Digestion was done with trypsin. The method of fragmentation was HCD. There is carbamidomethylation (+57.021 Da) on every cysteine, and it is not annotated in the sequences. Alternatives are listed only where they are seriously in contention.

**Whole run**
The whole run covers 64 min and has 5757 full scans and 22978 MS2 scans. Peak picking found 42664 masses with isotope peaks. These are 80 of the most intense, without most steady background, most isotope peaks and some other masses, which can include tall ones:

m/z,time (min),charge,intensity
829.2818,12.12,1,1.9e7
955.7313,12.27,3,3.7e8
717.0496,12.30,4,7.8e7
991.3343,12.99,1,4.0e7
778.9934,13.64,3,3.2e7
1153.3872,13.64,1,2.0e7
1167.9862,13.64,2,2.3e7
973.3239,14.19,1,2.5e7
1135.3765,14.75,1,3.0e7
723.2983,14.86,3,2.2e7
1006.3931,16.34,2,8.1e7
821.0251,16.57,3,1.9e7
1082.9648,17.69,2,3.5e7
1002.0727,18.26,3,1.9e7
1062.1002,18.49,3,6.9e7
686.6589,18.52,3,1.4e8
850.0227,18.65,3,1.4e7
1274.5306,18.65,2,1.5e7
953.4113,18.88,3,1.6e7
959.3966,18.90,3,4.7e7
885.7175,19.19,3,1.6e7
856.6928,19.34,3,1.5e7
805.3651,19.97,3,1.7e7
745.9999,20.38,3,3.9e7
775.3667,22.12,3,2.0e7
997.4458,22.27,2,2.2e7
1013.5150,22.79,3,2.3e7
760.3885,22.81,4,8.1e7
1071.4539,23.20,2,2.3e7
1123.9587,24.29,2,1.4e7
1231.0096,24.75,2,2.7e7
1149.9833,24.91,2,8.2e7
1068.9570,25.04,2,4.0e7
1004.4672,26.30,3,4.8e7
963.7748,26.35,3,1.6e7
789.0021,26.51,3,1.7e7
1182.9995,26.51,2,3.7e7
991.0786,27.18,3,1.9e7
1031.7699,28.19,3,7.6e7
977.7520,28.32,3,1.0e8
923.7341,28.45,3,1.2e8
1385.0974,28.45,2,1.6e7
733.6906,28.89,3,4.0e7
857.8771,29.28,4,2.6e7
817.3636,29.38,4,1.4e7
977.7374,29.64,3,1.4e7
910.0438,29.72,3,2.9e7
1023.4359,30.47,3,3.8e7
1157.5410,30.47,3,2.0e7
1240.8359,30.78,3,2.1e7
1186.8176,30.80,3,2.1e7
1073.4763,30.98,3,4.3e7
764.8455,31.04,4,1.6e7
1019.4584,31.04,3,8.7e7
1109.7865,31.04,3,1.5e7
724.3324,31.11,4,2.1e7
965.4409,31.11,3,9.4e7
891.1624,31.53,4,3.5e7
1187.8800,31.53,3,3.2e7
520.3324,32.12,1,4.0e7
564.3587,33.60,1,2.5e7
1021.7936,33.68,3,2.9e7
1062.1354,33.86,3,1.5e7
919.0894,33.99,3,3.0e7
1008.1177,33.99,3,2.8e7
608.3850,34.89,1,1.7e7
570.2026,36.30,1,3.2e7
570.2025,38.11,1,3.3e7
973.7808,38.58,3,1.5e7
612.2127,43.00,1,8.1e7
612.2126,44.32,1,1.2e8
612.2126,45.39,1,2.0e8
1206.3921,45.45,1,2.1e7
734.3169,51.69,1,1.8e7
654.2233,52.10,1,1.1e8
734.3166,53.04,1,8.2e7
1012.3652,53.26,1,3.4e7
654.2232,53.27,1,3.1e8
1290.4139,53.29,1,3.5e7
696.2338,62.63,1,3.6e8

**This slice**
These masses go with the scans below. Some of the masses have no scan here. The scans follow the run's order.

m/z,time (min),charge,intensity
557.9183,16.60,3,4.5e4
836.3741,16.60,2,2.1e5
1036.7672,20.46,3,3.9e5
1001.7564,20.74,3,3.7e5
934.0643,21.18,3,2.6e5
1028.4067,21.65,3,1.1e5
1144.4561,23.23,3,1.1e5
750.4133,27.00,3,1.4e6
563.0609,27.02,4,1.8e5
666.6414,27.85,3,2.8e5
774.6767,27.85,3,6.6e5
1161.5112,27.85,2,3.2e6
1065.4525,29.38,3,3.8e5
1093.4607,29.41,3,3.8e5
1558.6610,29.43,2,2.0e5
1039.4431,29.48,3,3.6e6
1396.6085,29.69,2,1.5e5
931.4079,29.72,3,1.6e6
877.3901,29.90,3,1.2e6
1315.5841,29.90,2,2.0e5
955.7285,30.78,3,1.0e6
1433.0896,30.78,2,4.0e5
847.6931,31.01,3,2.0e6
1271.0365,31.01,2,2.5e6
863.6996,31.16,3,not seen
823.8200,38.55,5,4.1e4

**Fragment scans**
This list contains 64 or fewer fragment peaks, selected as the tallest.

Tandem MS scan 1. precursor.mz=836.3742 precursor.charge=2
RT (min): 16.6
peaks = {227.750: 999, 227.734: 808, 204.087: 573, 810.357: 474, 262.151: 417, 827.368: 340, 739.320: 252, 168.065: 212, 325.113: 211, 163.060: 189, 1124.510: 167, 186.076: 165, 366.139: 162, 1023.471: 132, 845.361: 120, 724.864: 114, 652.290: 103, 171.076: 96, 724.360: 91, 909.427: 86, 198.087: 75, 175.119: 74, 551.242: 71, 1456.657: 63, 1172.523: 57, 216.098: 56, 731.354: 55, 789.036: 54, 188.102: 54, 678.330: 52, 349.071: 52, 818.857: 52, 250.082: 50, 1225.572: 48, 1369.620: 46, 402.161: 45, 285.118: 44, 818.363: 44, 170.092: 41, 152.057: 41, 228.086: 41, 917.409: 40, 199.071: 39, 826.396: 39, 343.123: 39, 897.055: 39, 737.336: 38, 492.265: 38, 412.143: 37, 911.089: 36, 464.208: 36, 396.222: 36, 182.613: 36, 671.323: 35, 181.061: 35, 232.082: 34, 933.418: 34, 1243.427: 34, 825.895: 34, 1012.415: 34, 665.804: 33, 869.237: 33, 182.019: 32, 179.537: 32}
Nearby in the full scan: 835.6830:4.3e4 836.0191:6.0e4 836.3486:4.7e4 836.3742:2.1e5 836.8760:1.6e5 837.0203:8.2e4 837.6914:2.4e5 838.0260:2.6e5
Marked peaks:
- y1 +R, 175.119
- y2 +S, 262.151
- y4 +SD, 464.208
- y5 +S, 551.242
- y6 +T, 652.290
- y7 +S, 739.320
- y8 +A, 810.357
- y9 +V, 909.427
- y10 +N, 1023.471
- y11 +T, 1124.510
- y12 +T, 1225.572
- y14 +GS, 1369.620
- y15 +S, 1456.657
- b2 +QS, 216.098
- b10, 933.418
- b2-H2O, 198.087
- b2-NH3, 199.071
- b3-H2O, 285.118
- b4-NH3, 343.123
- b9-NH3, 845.361
- a2, 188.102
- precursor-H2O²⁺, 827.368
Peptide call: QSSGSTTNVASTSSDSR, 99%

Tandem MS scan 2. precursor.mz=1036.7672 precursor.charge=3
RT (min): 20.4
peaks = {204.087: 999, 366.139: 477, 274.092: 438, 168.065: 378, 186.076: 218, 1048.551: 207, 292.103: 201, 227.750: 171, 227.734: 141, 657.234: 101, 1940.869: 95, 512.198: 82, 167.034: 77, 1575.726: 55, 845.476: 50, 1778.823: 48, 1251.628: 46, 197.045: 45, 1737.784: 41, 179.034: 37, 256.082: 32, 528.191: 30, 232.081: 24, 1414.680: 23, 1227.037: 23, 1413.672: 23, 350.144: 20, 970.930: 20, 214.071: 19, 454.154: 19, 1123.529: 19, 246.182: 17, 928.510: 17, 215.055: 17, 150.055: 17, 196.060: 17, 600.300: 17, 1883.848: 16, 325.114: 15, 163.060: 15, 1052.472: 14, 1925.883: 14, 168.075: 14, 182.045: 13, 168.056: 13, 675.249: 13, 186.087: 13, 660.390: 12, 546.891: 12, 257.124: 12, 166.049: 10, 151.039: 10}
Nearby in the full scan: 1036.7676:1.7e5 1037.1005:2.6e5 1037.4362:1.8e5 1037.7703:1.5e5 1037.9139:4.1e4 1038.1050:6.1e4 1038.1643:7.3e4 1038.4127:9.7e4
Marked peaks:
- y2 +VK, 246.182
- y6, 660.390
- b2 +AN, 186.087
- b3 +A, 257.124
- b6 +TIE, 600.300
- b2-H2O, 168.075
- HexNAc-2H2O oxonium, 168.065
- HexNAc-H2O oxonium, 186.076
- HexNAc oxonium, 204.087
- NeuAc-H2O oxonium, 274.092
- NeuAc oxonium, 292.103
- HexHexNAc oxonium, 366.139
- HexHexNAcFuc oxonium, 512.198
- Hex2HexNAc oxonium, 528.191
- HexHexNAcNeuAc oxonium, 657.234
- Y0, 845.476
- Y1, 1048.551
- Y2, 1251.628
- Y3, 1413.672
- Y4, 1575.726
- Y5, 1737.784
- Y3 isotope, 1414.680
Peptide call: AN(HexNAc5Hex5Fuc1NeuAc1)ATIEVK, 90%

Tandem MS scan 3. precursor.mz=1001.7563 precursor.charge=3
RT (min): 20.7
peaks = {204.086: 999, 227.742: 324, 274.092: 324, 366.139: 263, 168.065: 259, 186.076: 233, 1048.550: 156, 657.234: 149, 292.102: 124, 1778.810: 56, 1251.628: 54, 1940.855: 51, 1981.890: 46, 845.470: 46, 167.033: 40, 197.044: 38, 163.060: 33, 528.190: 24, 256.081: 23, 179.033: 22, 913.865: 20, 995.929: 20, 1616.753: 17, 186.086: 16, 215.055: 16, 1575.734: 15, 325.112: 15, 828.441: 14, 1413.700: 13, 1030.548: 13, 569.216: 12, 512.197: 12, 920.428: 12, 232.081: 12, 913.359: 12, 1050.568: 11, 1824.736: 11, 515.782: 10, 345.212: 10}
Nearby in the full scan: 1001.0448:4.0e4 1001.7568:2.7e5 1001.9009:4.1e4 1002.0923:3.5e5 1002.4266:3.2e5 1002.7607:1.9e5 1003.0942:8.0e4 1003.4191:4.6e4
Marked peaks: nothing assigned
Peptide call: unassigned

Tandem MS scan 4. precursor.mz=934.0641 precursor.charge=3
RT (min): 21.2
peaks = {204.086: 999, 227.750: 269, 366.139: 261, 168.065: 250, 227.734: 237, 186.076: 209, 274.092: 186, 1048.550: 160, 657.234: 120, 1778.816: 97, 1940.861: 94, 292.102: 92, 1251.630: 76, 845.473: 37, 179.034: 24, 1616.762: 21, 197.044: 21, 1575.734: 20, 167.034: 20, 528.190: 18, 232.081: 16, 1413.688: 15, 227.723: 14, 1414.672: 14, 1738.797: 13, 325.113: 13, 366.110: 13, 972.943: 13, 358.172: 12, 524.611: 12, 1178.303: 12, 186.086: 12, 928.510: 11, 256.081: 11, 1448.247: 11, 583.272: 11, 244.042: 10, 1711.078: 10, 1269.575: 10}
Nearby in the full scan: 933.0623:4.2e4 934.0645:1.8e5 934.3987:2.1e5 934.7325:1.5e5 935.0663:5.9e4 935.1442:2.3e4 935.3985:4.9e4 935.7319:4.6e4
Marked peaks:
- b2 +AN, 186.086
- b4 +AT, 358.172
- b6-NH3, 583.272
- HexNAc-2H2O oxonium, 168.065
- HexNAc-H2O oxonium, 186.076
- HexNAc oxonium, 204.086
- NeuAc-H2O oxonium, 274.092
- NeuAc oxonium, 292.102
- HexHexNAc oxonium, 366.139
- Hex2HexNAc oxonium, 528.190
- HexHexNAcNeuAc oxonium, 657.234
- Y0, 845.473
- Y1, 1048.550
- Y2, 1251.630
- Y3, 1413.688
- Y4, 1575.734
Peptide call: AN(HexNAc5Hex4NeuAc1)ATIEVK, 90%

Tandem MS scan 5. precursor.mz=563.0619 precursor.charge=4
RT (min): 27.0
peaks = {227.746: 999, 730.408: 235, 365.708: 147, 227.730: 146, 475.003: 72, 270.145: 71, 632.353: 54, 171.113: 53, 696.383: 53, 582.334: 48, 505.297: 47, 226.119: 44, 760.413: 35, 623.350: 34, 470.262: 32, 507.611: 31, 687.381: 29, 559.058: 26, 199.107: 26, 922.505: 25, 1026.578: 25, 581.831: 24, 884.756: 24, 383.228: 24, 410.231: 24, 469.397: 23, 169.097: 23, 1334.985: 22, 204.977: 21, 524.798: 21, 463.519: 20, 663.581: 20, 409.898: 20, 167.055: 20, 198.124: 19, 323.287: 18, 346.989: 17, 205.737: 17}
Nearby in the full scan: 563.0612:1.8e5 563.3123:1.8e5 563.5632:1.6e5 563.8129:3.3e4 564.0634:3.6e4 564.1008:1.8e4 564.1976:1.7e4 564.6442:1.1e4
Marked peaks:
- y5, 505.297
- y7 +PQ, 730.408
- y7²⁺, 365.708
- b2 +TP, 199.107
- b3 +A, 270.145
- b4 +L, 383.228
- b5 +S, 470.262
- b11²⁺, 581.831
- b12²⁺ +T, 632.353
- b13²⁺ +Q, 696.383
- b14²⁺ +Q, 760.413
- b12-H2O²⁺, 623.350
- b13-H2O²⁺, 687.381
- a2, 171.113
Peptide call: TPALSPQRPLTTQQPQSGTLK, 90%

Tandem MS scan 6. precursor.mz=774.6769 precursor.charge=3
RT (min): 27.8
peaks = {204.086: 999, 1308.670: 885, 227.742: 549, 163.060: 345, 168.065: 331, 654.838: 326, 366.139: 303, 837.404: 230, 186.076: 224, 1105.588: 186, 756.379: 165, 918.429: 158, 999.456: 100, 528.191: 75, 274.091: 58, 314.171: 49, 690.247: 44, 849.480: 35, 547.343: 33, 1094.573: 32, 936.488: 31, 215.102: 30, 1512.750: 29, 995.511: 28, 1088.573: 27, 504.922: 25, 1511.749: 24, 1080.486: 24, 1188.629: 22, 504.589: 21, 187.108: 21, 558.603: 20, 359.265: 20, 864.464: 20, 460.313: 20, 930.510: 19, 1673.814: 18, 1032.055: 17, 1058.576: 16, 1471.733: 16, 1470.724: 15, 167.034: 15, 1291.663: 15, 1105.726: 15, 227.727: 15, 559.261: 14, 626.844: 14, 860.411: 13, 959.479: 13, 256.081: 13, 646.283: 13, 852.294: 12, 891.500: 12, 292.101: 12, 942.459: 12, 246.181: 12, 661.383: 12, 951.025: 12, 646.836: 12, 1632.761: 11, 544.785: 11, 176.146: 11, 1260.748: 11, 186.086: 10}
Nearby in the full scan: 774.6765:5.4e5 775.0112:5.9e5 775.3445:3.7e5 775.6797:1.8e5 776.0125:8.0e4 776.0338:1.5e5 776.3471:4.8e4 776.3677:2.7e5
Marked peaks:
- y2 +VK, 246.181
- y3 +L, 359.265
- y4 +T, 460.313
- y5 +S, 547.343
- y6 +N, 661.383
- y8 +VM, 891.500
- b2 +VD, 215.102
- b3 +V, 314.171
- b5 +MN, 559.261
- b6 +S, 646.283
- b8 +TL, 860.411
- b9 +V, 959.479
- b9-NH3, 942.459
- a2, 187.108
- HexNAc-2H2O oxonium, 168.065
- HexNAc-H2O oxonium, 186.076
- HexNAc oxonium, 204.086
- HexHexNAc oxonium, 366.139
- Y2³⁺, 504.589
- Hex2HexNAc oxonium, 528.191
- Y3³⁺, 558.603
- Y1²⁺, 654.838
- Y2²⁺, 756.379
- Y3²⁺, 837.404
- Y4²⁺, 918.429
- Y5²⁺, 999.456
- Y0, 1105.588
- Y1, 1308.670
- Y2, 1511.749
- Y3, 1673.814
- Y2³⁺ isotope, 504.922
- Y2 isotope, 1512.750
Peptide call: VDVMNSTLVK carrying about 1216 Da of N-glycan of unsettled composition, 90%

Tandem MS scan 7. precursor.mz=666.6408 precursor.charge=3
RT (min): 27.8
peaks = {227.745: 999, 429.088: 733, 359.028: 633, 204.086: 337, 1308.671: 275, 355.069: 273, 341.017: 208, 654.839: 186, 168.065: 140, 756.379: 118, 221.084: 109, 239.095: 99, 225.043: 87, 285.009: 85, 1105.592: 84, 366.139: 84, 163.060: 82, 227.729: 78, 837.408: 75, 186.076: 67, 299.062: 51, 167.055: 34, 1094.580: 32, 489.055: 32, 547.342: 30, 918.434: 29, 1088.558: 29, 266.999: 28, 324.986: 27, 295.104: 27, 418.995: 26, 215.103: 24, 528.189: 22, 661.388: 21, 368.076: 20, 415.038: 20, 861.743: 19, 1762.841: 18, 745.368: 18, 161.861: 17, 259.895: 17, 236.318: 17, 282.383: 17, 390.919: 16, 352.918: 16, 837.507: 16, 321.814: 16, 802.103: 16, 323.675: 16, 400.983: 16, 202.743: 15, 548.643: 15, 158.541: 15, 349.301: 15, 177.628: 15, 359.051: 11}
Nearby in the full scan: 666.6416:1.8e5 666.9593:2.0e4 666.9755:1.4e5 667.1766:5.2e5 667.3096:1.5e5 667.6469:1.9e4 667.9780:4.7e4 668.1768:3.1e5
Marked peaks:
- y5, 547.342
- y6 +N, 661.388
- b2 +VD, 215.103
- HexNAc-2H2O oxonium, 168.065
- HexNAc-H2O oxonium, 186.076
- HexNAc oxonium, 204.086
- HexHexNAc oxonium, 366.139
- Hex2HexNAc oxonium, 528.189
- Y1²⁺, 654.839
- Y2²⁺, 756.379
- Y3²⁺, 837.408
- Y4²⁺, 918.434
- Y0, 1105.592
- Y1, 1308.671
Peptide call: VDVMN(HexNAc2Hex3)STLVK, 90%

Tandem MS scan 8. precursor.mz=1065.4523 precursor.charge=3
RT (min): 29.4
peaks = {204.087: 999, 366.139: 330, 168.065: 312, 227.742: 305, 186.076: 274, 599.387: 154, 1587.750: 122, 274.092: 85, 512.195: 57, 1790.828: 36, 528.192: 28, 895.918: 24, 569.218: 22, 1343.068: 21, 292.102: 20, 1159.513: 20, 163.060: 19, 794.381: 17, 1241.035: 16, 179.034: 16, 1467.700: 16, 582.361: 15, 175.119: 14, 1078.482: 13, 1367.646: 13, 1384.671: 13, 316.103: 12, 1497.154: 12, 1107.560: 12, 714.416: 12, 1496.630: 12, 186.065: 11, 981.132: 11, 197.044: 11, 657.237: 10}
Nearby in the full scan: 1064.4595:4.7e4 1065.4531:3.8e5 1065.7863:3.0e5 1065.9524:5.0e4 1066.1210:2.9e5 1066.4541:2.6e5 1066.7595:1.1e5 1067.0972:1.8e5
Marked peaks:
- y1 +R, 175.119
- y5, 599.387
- y6 +D, 714.416
- y9 +YTE, 1107.560
- y5-NH3, 582.361
- HexNAc-2H2O oxonium, 168.065
- HexNAc-H2O oxonium, 186.076
- HexNAc oxonium, 204.087
- HexHexNAc oxonium, 366.139
- HexHexNAcFuc oxonium, 512.195
- Hex2HexNAc oxonium, 528.192
- Y1²⁺, 794.381
- Y2²⁺, 895.918
- Y0, 1384.671
- Y1, 1587.750
- Y2, 1790.828
Peptide call: YNYTEDPTILR plus an N-glycan near 1810 Da; its composition is open, 90%

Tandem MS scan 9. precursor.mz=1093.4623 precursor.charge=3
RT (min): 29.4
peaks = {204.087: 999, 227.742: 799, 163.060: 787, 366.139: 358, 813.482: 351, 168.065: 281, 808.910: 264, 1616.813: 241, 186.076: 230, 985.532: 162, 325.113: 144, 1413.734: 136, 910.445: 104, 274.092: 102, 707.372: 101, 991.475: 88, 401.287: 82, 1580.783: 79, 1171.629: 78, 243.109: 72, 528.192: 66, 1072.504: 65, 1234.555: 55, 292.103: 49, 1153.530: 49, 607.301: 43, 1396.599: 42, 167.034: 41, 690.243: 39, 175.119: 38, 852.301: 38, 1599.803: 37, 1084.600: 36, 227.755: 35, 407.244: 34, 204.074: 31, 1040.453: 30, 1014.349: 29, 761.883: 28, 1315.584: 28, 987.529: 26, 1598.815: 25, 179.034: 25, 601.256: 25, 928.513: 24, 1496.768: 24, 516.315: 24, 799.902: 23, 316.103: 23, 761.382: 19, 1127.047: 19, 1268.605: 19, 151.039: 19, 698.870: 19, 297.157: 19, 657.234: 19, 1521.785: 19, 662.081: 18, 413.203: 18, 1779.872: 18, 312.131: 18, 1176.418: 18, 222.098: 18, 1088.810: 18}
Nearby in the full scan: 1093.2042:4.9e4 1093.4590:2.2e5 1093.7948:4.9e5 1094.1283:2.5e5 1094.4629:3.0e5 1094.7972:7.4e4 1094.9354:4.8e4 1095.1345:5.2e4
Marked peaks:
- y1 +R, 175.119
- y3 +LI, 401.287
- y4 +D, 516.315
- y7 +PTV, 813.482
- y7²⁺, 407.244
- y8 +D, 928.513
- y9 +G, 985.532
- y10 +V, 1084.600
- y11 +S, 1171.629
- b2 +NQ, 243.109
- b6, 601.256
- b3-H2O, 312.131
- HexNAc-2H2O oxonium, 168.065
- HexNAc-H2O oxonium, 186.076
- HexNAc oxonium, 204.087
- HexHexNAc oxonium, 366.139
- Hex2HexNAc oxonium, 528.192
- Y2³⁺, 607.301
- Y0²⁺, 707.372
- Y1²⁺, 808.910
- Y2²⁺, 910.445
- Y3²⁺, 991.475
- Y4²⁺, 1072.504
- Y5²⁺, 1153.530
- Y0, 1413.734
- Y1, 1616.813
- internal DPTV, 413.203
Peptide call: NQSVGDPTVDLIR carrying about 1865 Da of N-glycan of unsettled composition, 90%

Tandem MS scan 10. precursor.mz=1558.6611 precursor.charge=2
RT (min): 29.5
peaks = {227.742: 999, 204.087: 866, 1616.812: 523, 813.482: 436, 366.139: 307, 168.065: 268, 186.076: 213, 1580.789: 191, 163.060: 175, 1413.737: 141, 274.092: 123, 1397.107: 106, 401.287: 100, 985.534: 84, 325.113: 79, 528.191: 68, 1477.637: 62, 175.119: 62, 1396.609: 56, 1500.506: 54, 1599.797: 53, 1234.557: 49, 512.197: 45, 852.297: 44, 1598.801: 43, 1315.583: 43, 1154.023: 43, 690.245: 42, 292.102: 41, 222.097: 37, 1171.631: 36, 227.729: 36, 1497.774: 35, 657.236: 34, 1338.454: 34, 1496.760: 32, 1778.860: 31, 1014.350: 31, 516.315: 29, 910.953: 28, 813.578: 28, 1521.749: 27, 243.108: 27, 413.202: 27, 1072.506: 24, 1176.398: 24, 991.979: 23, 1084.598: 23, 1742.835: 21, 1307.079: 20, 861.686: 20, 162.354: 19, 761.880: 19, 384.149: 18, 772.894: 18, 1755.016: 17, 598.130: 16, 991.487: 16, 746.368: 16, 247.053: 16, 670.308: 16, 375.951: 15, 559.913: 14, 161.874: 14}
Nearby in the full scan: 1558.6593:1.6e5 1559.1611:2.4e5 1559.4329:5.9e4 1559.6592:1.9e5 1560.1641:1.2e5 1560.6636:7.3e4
Marked peaks:
- y1 +R, 175.119
- y3 +LI, 401.287
- y4 +D, 516.315
- y7 +PTV, 813.482
- y9 +GD, 985.534
- y10 +V, 1084.598
- y11 +S, 1171.631
- b2 +NQ, 243.108
- HexNAc-2H2O oxonium, 168.065
- HexNAc-H2O oxonium, 186.076
- HexNAc oxonium, 204.087
- HexHexNAc oxonium, 366.139
- Hex2HexNAc oxonium, 528.191
- Y4²⁺, 1072.506
- Y0, 1413.737
- Y1, 1616.812
- internal DPTV, 413.202
Peptide call: NQSVGDPTVDLIR with an N-glycan of about 1703 Da, composition not settled, 90%

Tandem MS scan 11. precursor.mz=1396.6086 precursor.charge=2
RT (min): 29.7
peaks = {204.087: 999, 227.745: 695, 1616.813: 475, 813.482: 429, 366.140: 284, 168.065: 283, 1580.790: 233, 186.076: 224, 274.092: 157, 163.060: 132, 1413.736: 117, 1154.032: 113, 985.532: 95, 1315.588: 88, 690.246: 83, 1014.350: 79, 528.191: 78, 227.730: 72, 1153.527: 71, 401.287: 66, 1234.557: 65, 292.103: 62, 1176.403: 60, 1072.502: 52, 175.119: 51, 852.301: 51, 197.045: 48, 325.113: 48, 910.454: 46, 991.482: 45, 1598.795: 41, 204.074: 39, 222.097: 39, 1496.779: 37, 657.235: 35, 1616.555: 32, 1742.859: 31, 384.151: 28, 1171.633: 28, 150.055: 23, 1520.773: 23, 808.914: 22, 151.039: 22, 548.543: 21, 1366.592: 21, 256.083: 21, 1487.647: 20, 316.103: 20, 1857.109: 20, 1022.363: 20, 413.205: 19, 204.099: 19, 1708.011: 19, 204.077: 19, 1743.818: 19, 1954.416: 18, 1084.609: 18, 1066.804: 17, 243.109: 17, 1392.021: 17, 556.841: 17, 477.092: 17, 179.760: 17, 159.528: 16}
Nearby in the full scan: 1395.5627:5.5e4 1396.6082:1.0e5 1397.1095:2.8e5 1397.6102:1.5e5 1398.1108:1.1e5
Marked peaks:
- y1 +R, 175.119
- y3 +LI, 401.287
- y7, 813.482
- y9 +GD, 985.532
- y10 +V, 1084.609
- y11 +S, 1171.633
- b2 +NQ, 243.109
- HexNAc-2H2O oxonium, 168.065
- HexNAc-H2O oxonium, 186.076
- HexNAc oxonium, 204.087
- HexHexNAc oxonium, 366.140
- Hex2HexNAc oxonium, 528.191
- Y1²⁺, 808.914
- Y2²⁺, 910.454
- Y3²⁺, 991.482
- Y4²⁺, 1072.502
- Y5²⁺, 1153.527
- Y0, 1413.736
- Y1, 1616.813
- internal DPTV, 413.205
- Y5²⁺ isotope, 1154.032
Peptide call: NQSVGDPTVDLIR carrying about 1378 Da of N-glycan of unsettled composition, 90%

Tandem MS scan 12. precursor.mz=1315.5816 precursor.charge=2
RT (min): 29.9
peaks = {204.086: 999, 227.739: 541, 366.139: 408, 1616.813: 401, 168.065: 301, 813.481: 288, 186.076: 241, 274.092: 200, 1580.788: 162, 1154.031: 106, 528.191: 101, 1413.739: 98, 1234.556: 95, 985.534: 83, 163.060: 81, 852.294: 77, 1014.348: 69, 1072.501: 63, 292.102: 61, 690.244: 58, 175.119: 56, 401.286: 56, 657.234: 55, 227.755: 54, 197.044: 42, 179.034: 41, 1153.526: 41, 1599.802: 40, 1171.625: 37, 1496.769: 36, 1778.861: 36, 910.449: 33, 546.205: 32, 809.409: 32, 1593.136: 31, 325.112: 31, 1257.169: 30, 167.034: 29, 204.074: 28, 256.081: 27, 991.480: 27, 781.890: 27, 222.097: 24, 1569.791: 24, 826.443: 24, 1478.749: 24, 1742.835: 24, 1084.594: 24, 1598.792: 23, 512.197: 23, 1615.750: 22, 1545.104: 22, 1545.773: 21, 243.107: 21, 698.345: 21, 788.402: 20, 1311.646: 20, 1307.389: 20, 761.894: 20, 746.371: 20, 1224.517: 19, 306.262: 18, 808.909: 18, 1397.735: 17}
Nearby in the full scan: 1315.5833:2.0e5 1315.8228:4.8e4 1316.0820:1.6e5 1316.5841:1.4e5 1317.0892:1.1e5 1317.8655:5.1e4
Marked peaks:
- y1 +R, 175.119
- y3 +LI, 401.286
- y7, 813.481
- y9 +GD, 985.534
- y10 +V, 1084.594
- y11 +S, 1171.625
- b2 +NQ, 243.107
- HexNAc-2H2O oxonium, 168.065
- HexNAc-H2O oxonium, 186.076
- HexNAc oxonium, 204.086
- HexHexNAc oxonium, 366.139
- Hex2HexNAc oxonium, 528.191
- Y1²⁺, 808.909
- Y2²⁺, 910.449
- Y3²⁺, 991.480
- Y4²⁺, 1072.501
- Y5²⁺, 1153.526
- Y0, 1413.739
- Y1, 1616.813
- Y1²⁺ isotope, 809.409
- Y5²⁺ isotope, 1154.031
Peptide call: NQSVGDPTVDLIR carrying about 1216 Da of N-glycan of unsettled composition, 90%

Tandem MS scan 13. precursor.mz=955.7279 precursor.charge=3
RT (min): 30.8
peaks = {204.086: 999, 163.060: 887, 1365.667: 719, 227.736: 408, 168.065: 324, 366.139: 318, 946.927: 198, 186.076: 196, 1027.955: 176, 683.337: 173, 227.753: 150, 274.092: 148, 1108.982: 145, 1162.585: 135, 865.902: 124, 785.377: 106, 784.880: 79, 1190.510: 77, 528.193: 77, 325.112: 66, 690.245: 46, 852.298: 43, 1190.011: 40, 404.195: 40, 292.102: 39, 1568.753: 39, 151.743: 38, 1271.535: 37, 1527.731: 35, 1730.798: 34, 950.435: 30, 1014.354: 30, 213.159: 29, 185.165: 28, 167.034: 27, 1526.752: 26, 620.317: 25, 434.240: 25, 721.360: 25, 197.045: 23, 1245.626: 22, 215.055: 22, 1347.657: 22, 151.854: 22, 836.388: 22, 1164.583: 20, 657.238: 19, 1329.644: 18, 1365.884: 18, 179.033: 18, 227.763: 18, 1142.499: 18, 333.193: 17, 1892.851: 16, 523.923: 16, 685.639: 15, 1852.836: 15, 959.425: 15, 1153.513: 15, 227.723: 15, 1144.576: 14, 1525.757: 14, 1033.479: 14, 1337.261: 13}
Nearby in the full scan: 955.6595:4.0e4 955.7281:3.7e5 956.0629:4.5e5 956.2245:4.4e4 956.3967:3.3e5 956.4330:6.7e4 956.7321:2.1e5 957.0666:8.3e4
Marked peaks:
- y2 +WK, 333.193
- y3 +T, 434.240
- y4 +W, 620.317
- y5 +T, 721.360
- y6 +D, 836.388
- y7 +N, 950.435
- b2 +VI, 213.159
- a2, 185.165
- HexNAc-2H2O oxonium, 168.065
- HexNAc-H2O oxonium, 186.076
- HexNAc oxonium, 204.086
- HexHexNAc oxonium, 366.139
- Hex2HexNAc oxonium, 528.193
- Y1²⁺, 683.337
- Y5³⁺, 685.639
- Y2²⁺, 784.880
- Y3²⁺, 865.902
- Y4²⁺, 946.927
- Y5²⁺, 1027.955
- Y0, 1162.585
- Y1, 1365.667
- Y2, 1568.753
- Y3, 1730.798
- Y4, 1892.851
- Y2²⁺ isotope, 785.377
Peptide call: VINDTWTWK, glycosylated (about 1703 Da of glycan, composition uncertain), 90%

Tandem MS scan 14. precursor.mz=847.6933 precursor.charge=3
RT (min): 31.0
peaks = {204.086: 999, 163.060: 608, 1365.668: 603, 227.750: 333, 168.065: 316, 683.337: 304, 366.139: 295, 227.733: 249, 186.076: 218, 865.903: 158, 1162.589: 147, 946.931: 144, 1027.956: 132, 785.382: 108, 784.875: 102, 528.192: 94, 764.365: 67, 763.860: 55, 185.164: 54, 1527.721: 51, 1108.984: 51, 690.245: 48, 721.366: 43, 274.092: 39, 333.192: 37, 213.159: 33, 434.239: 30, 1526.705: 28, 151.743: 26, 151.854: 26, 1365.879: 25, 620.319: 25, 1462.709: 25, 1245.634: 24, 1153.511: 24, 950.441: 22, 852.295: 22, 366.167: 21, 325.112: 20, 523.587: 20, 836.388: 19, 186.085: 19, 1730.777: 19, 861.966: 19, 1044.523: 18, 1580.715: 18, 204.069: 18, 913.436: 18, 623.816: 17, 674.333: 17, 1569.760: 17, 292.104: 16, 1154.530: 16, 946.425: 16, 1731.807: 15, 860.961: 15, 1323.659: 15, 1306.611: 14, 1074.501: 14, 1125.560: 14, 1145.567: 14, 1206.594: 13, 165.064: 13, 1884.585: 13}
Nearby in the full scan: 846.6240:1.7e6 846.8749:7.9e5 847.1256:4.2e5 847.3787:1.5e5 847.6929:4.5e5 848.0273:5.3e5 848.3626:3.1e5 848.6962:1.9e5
Marked peaks:
- y2 +WK, 333.192
- y3 +T, 434.239
- y4 +W, 620.319
- y5 +T, 721.366
- y6 +D, 836.388
- y7 +N, 950.441
- b2 +VI, 213.159
- a2, 185.164
- HexNAc-2H2O oxonium, 168.065
- HexNAc-H2O oxonium, 186.076
- HexNAc oxonium, 204.086
- HexHexNAc oxonium, 366.139
- Y2³⁺, 523.587
- Hex2HexNAc oxonium, 528.192
- Y1²⁺, 683.337
- Y2²⁺, 784.875
- Y3²⁺, 865.903
- Y4²⁺, 946.931
- Y5²⁺, 1027.956
- Y0, 1162.589
- Y1, 1365.668
- Y2²⁺ isotope, 785.382
Peptide call: VINDTWTWK, glycosylated (about 1378 Da of glycan, composition uncertain), 90%

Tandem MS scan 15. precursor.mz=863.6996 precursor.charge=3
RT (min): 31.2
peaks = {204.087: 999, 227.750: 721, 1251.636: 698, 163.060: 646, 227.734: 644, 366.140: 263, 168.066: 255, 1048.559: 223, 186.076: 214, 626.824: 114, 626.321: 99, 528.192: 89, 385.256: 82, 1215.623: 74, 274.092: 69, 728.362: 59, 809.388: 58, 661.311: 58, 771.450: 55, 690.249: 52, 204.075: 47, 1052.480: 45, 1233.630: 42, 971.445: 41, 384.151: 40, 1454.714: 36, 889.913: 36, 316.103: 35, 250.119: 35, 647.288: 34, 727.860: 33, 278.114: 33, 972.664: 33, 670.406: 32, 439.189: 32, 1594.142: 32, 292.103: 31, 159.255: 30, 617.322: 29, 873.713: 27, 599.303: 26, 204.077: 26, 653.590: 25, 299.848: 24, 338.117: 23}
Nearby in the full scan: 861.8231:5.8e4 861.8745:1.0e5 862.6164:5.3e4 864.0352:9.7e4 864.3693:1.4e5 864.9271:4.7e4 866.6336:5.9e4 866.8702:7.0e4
Marked peaks:
- y3 +PIR, 385.256
- y5 +WV, 670.406
- y6 +T, 771.450
- b2 +NY, 278.114
- b5-NH3, 647.288
- a2, 250.119
- HexNAc-2H2O oxonium, 168.066
- HexNAc-H2O oxonium, 186.076
- HexNAc oxonium, 204.087
- HexHexNAc oxonium, 366.140
- Hex2HexNAc oxonium, 528.192
- Y1²⁺, 626.321
- Y2²⁺, 727.860
- Y4²⁺, 889.913
- Y0, 1048.559
- Y1, 1251.636
- Y2, 1454.714
- Y1²⁺ isotope, 626.824
Peptide call: NYTWVPIR plus an N-glycan near 1541 Da; its composition is open, 90%

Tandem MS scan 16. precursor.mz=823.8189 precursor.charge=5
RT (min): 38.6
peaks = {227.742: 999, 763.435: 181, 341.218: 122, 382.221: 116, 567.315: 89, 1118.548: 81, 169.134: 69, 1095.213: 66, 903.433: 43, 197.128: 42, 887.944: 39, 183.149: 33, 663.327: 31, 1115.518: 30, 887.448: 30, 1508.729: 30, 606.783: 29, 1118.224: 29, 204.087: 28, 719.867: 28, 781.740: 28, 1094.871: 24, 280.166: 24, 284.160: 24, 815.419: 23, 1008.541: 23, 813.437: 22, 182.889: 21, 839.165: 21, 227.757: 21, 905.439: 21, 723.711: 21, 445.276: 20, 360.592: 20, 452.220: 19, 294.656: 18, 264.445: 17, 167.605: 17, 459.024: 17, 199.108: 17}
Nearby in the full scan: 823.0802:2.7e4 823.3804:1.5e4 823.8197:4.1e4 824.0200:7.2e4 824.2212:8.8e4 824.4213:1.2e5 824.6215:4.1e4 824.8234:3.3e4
Marked peaks:
- y3 +PPK, 341.218
- y5 +PE, 567.315
- y5²⁺, 284.160
- y7 +PV, 763.435
- y7²⁺, 382.221
- b9, 903.433
- b9²⁺, 452.220
- b11 +PD, 1115.518
- b12²⁺ +P, 606.783
- b13²⁺ +I, 663.327
- b14²⁺ +L, 719.867
- b17²⁺ +SFT, 887.448
- b33³⁺, 1118.224
- b15-NH3, 1508.729
- b17²⁺ isotope, 887.944
Peptide call: APSHQGPVEPDPILSFTPVTLQSRPEPSSGDGAPVPEPPK, 60%

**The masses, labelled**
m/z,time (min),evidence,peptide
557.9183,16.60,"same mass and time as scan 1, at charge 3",QSSGSTTNVASTSSDSR
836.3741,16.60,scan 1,QSSGSTTNVASTSSDSR
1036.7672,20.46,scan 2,AN(HexNAc5Hex5Fuc1NeuAc1)ATIEVK
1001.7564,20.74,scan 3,not assigned
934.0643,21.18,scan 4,AN(HexNAc5Hex4NeuAc1)ATIEVK
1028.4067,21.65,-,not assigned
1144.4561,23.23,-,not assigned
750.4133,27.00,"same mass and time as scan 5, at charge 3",TPALSPQRPLTTQQPQSGTLK
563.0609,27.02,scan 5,TPALSPQRPLTTQQPQSGTLK
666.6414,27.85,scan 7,VDVMN(HexNAc2Hex3)STLVK
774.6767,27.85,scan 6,VDVMNSTLVK carrying about 1216 Da of N-glycan of unsettled composition
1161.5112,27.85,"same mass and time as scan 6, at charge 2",VDVMNSTLVK plus an N-glycan near 1216 Da; its composition is open
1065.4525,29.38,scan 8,YNYTEDPTILR carrying about 1810 Da of N-glycan of unsettled composition
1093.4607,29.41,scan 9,NQSVGDPTVDLIR carrying about 1865 Da of N-glycan of unsettled composition
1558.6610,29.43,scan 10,"NQSVGDPTVDLIR, glycosylated (about 1703 Da of glycan, composition uncertain)"
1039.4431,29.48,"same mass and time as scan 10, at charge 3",NQSVGDPTVDLIR plus an N-glycan near 1703 Da; its composition is open
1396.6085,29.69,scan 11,NQSVGDPTVDLIR plus an N-glycan near 1378 Da; its composition is open
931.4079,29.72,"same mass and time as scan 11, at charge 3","NQSVGDPTVDLIR, glycosylated (about 1378 Da of glycan, composition uncertain)"
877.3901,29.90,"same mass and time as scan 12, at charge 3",NQSVGDPTVDLIR carrying about 1216 Da of N-glycan of unsettled composition
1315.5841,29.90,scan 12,"NQSVGDPTVDLIR with an N-glycan of about 1216 Da, composition not settled"
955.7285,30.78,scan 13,"VINDTWTWK with an N-glycan of about 1703 Da, composition not settled"
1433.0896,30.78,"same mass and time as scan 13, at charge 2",VINDTWTWK carrying about 1703 Da of N-glycan of unsettled composition
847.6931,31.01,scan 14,VINDTWTWK plus an N-glycan near 1378 Da; its composition is open
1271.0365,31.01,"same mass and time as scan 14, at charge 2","VINDTWTWK, glycosylated (about 1378 Da of glycan, composition uncertain)"
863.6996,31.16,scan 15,"NYTWVPIR, glycosylated (about 1541 Da of glycan, composition uncertain)"
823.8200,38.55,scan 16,APSHQGPVEPDPILSFTPVTLQSRPEPSSGDGAPVPEPPK (uncertain)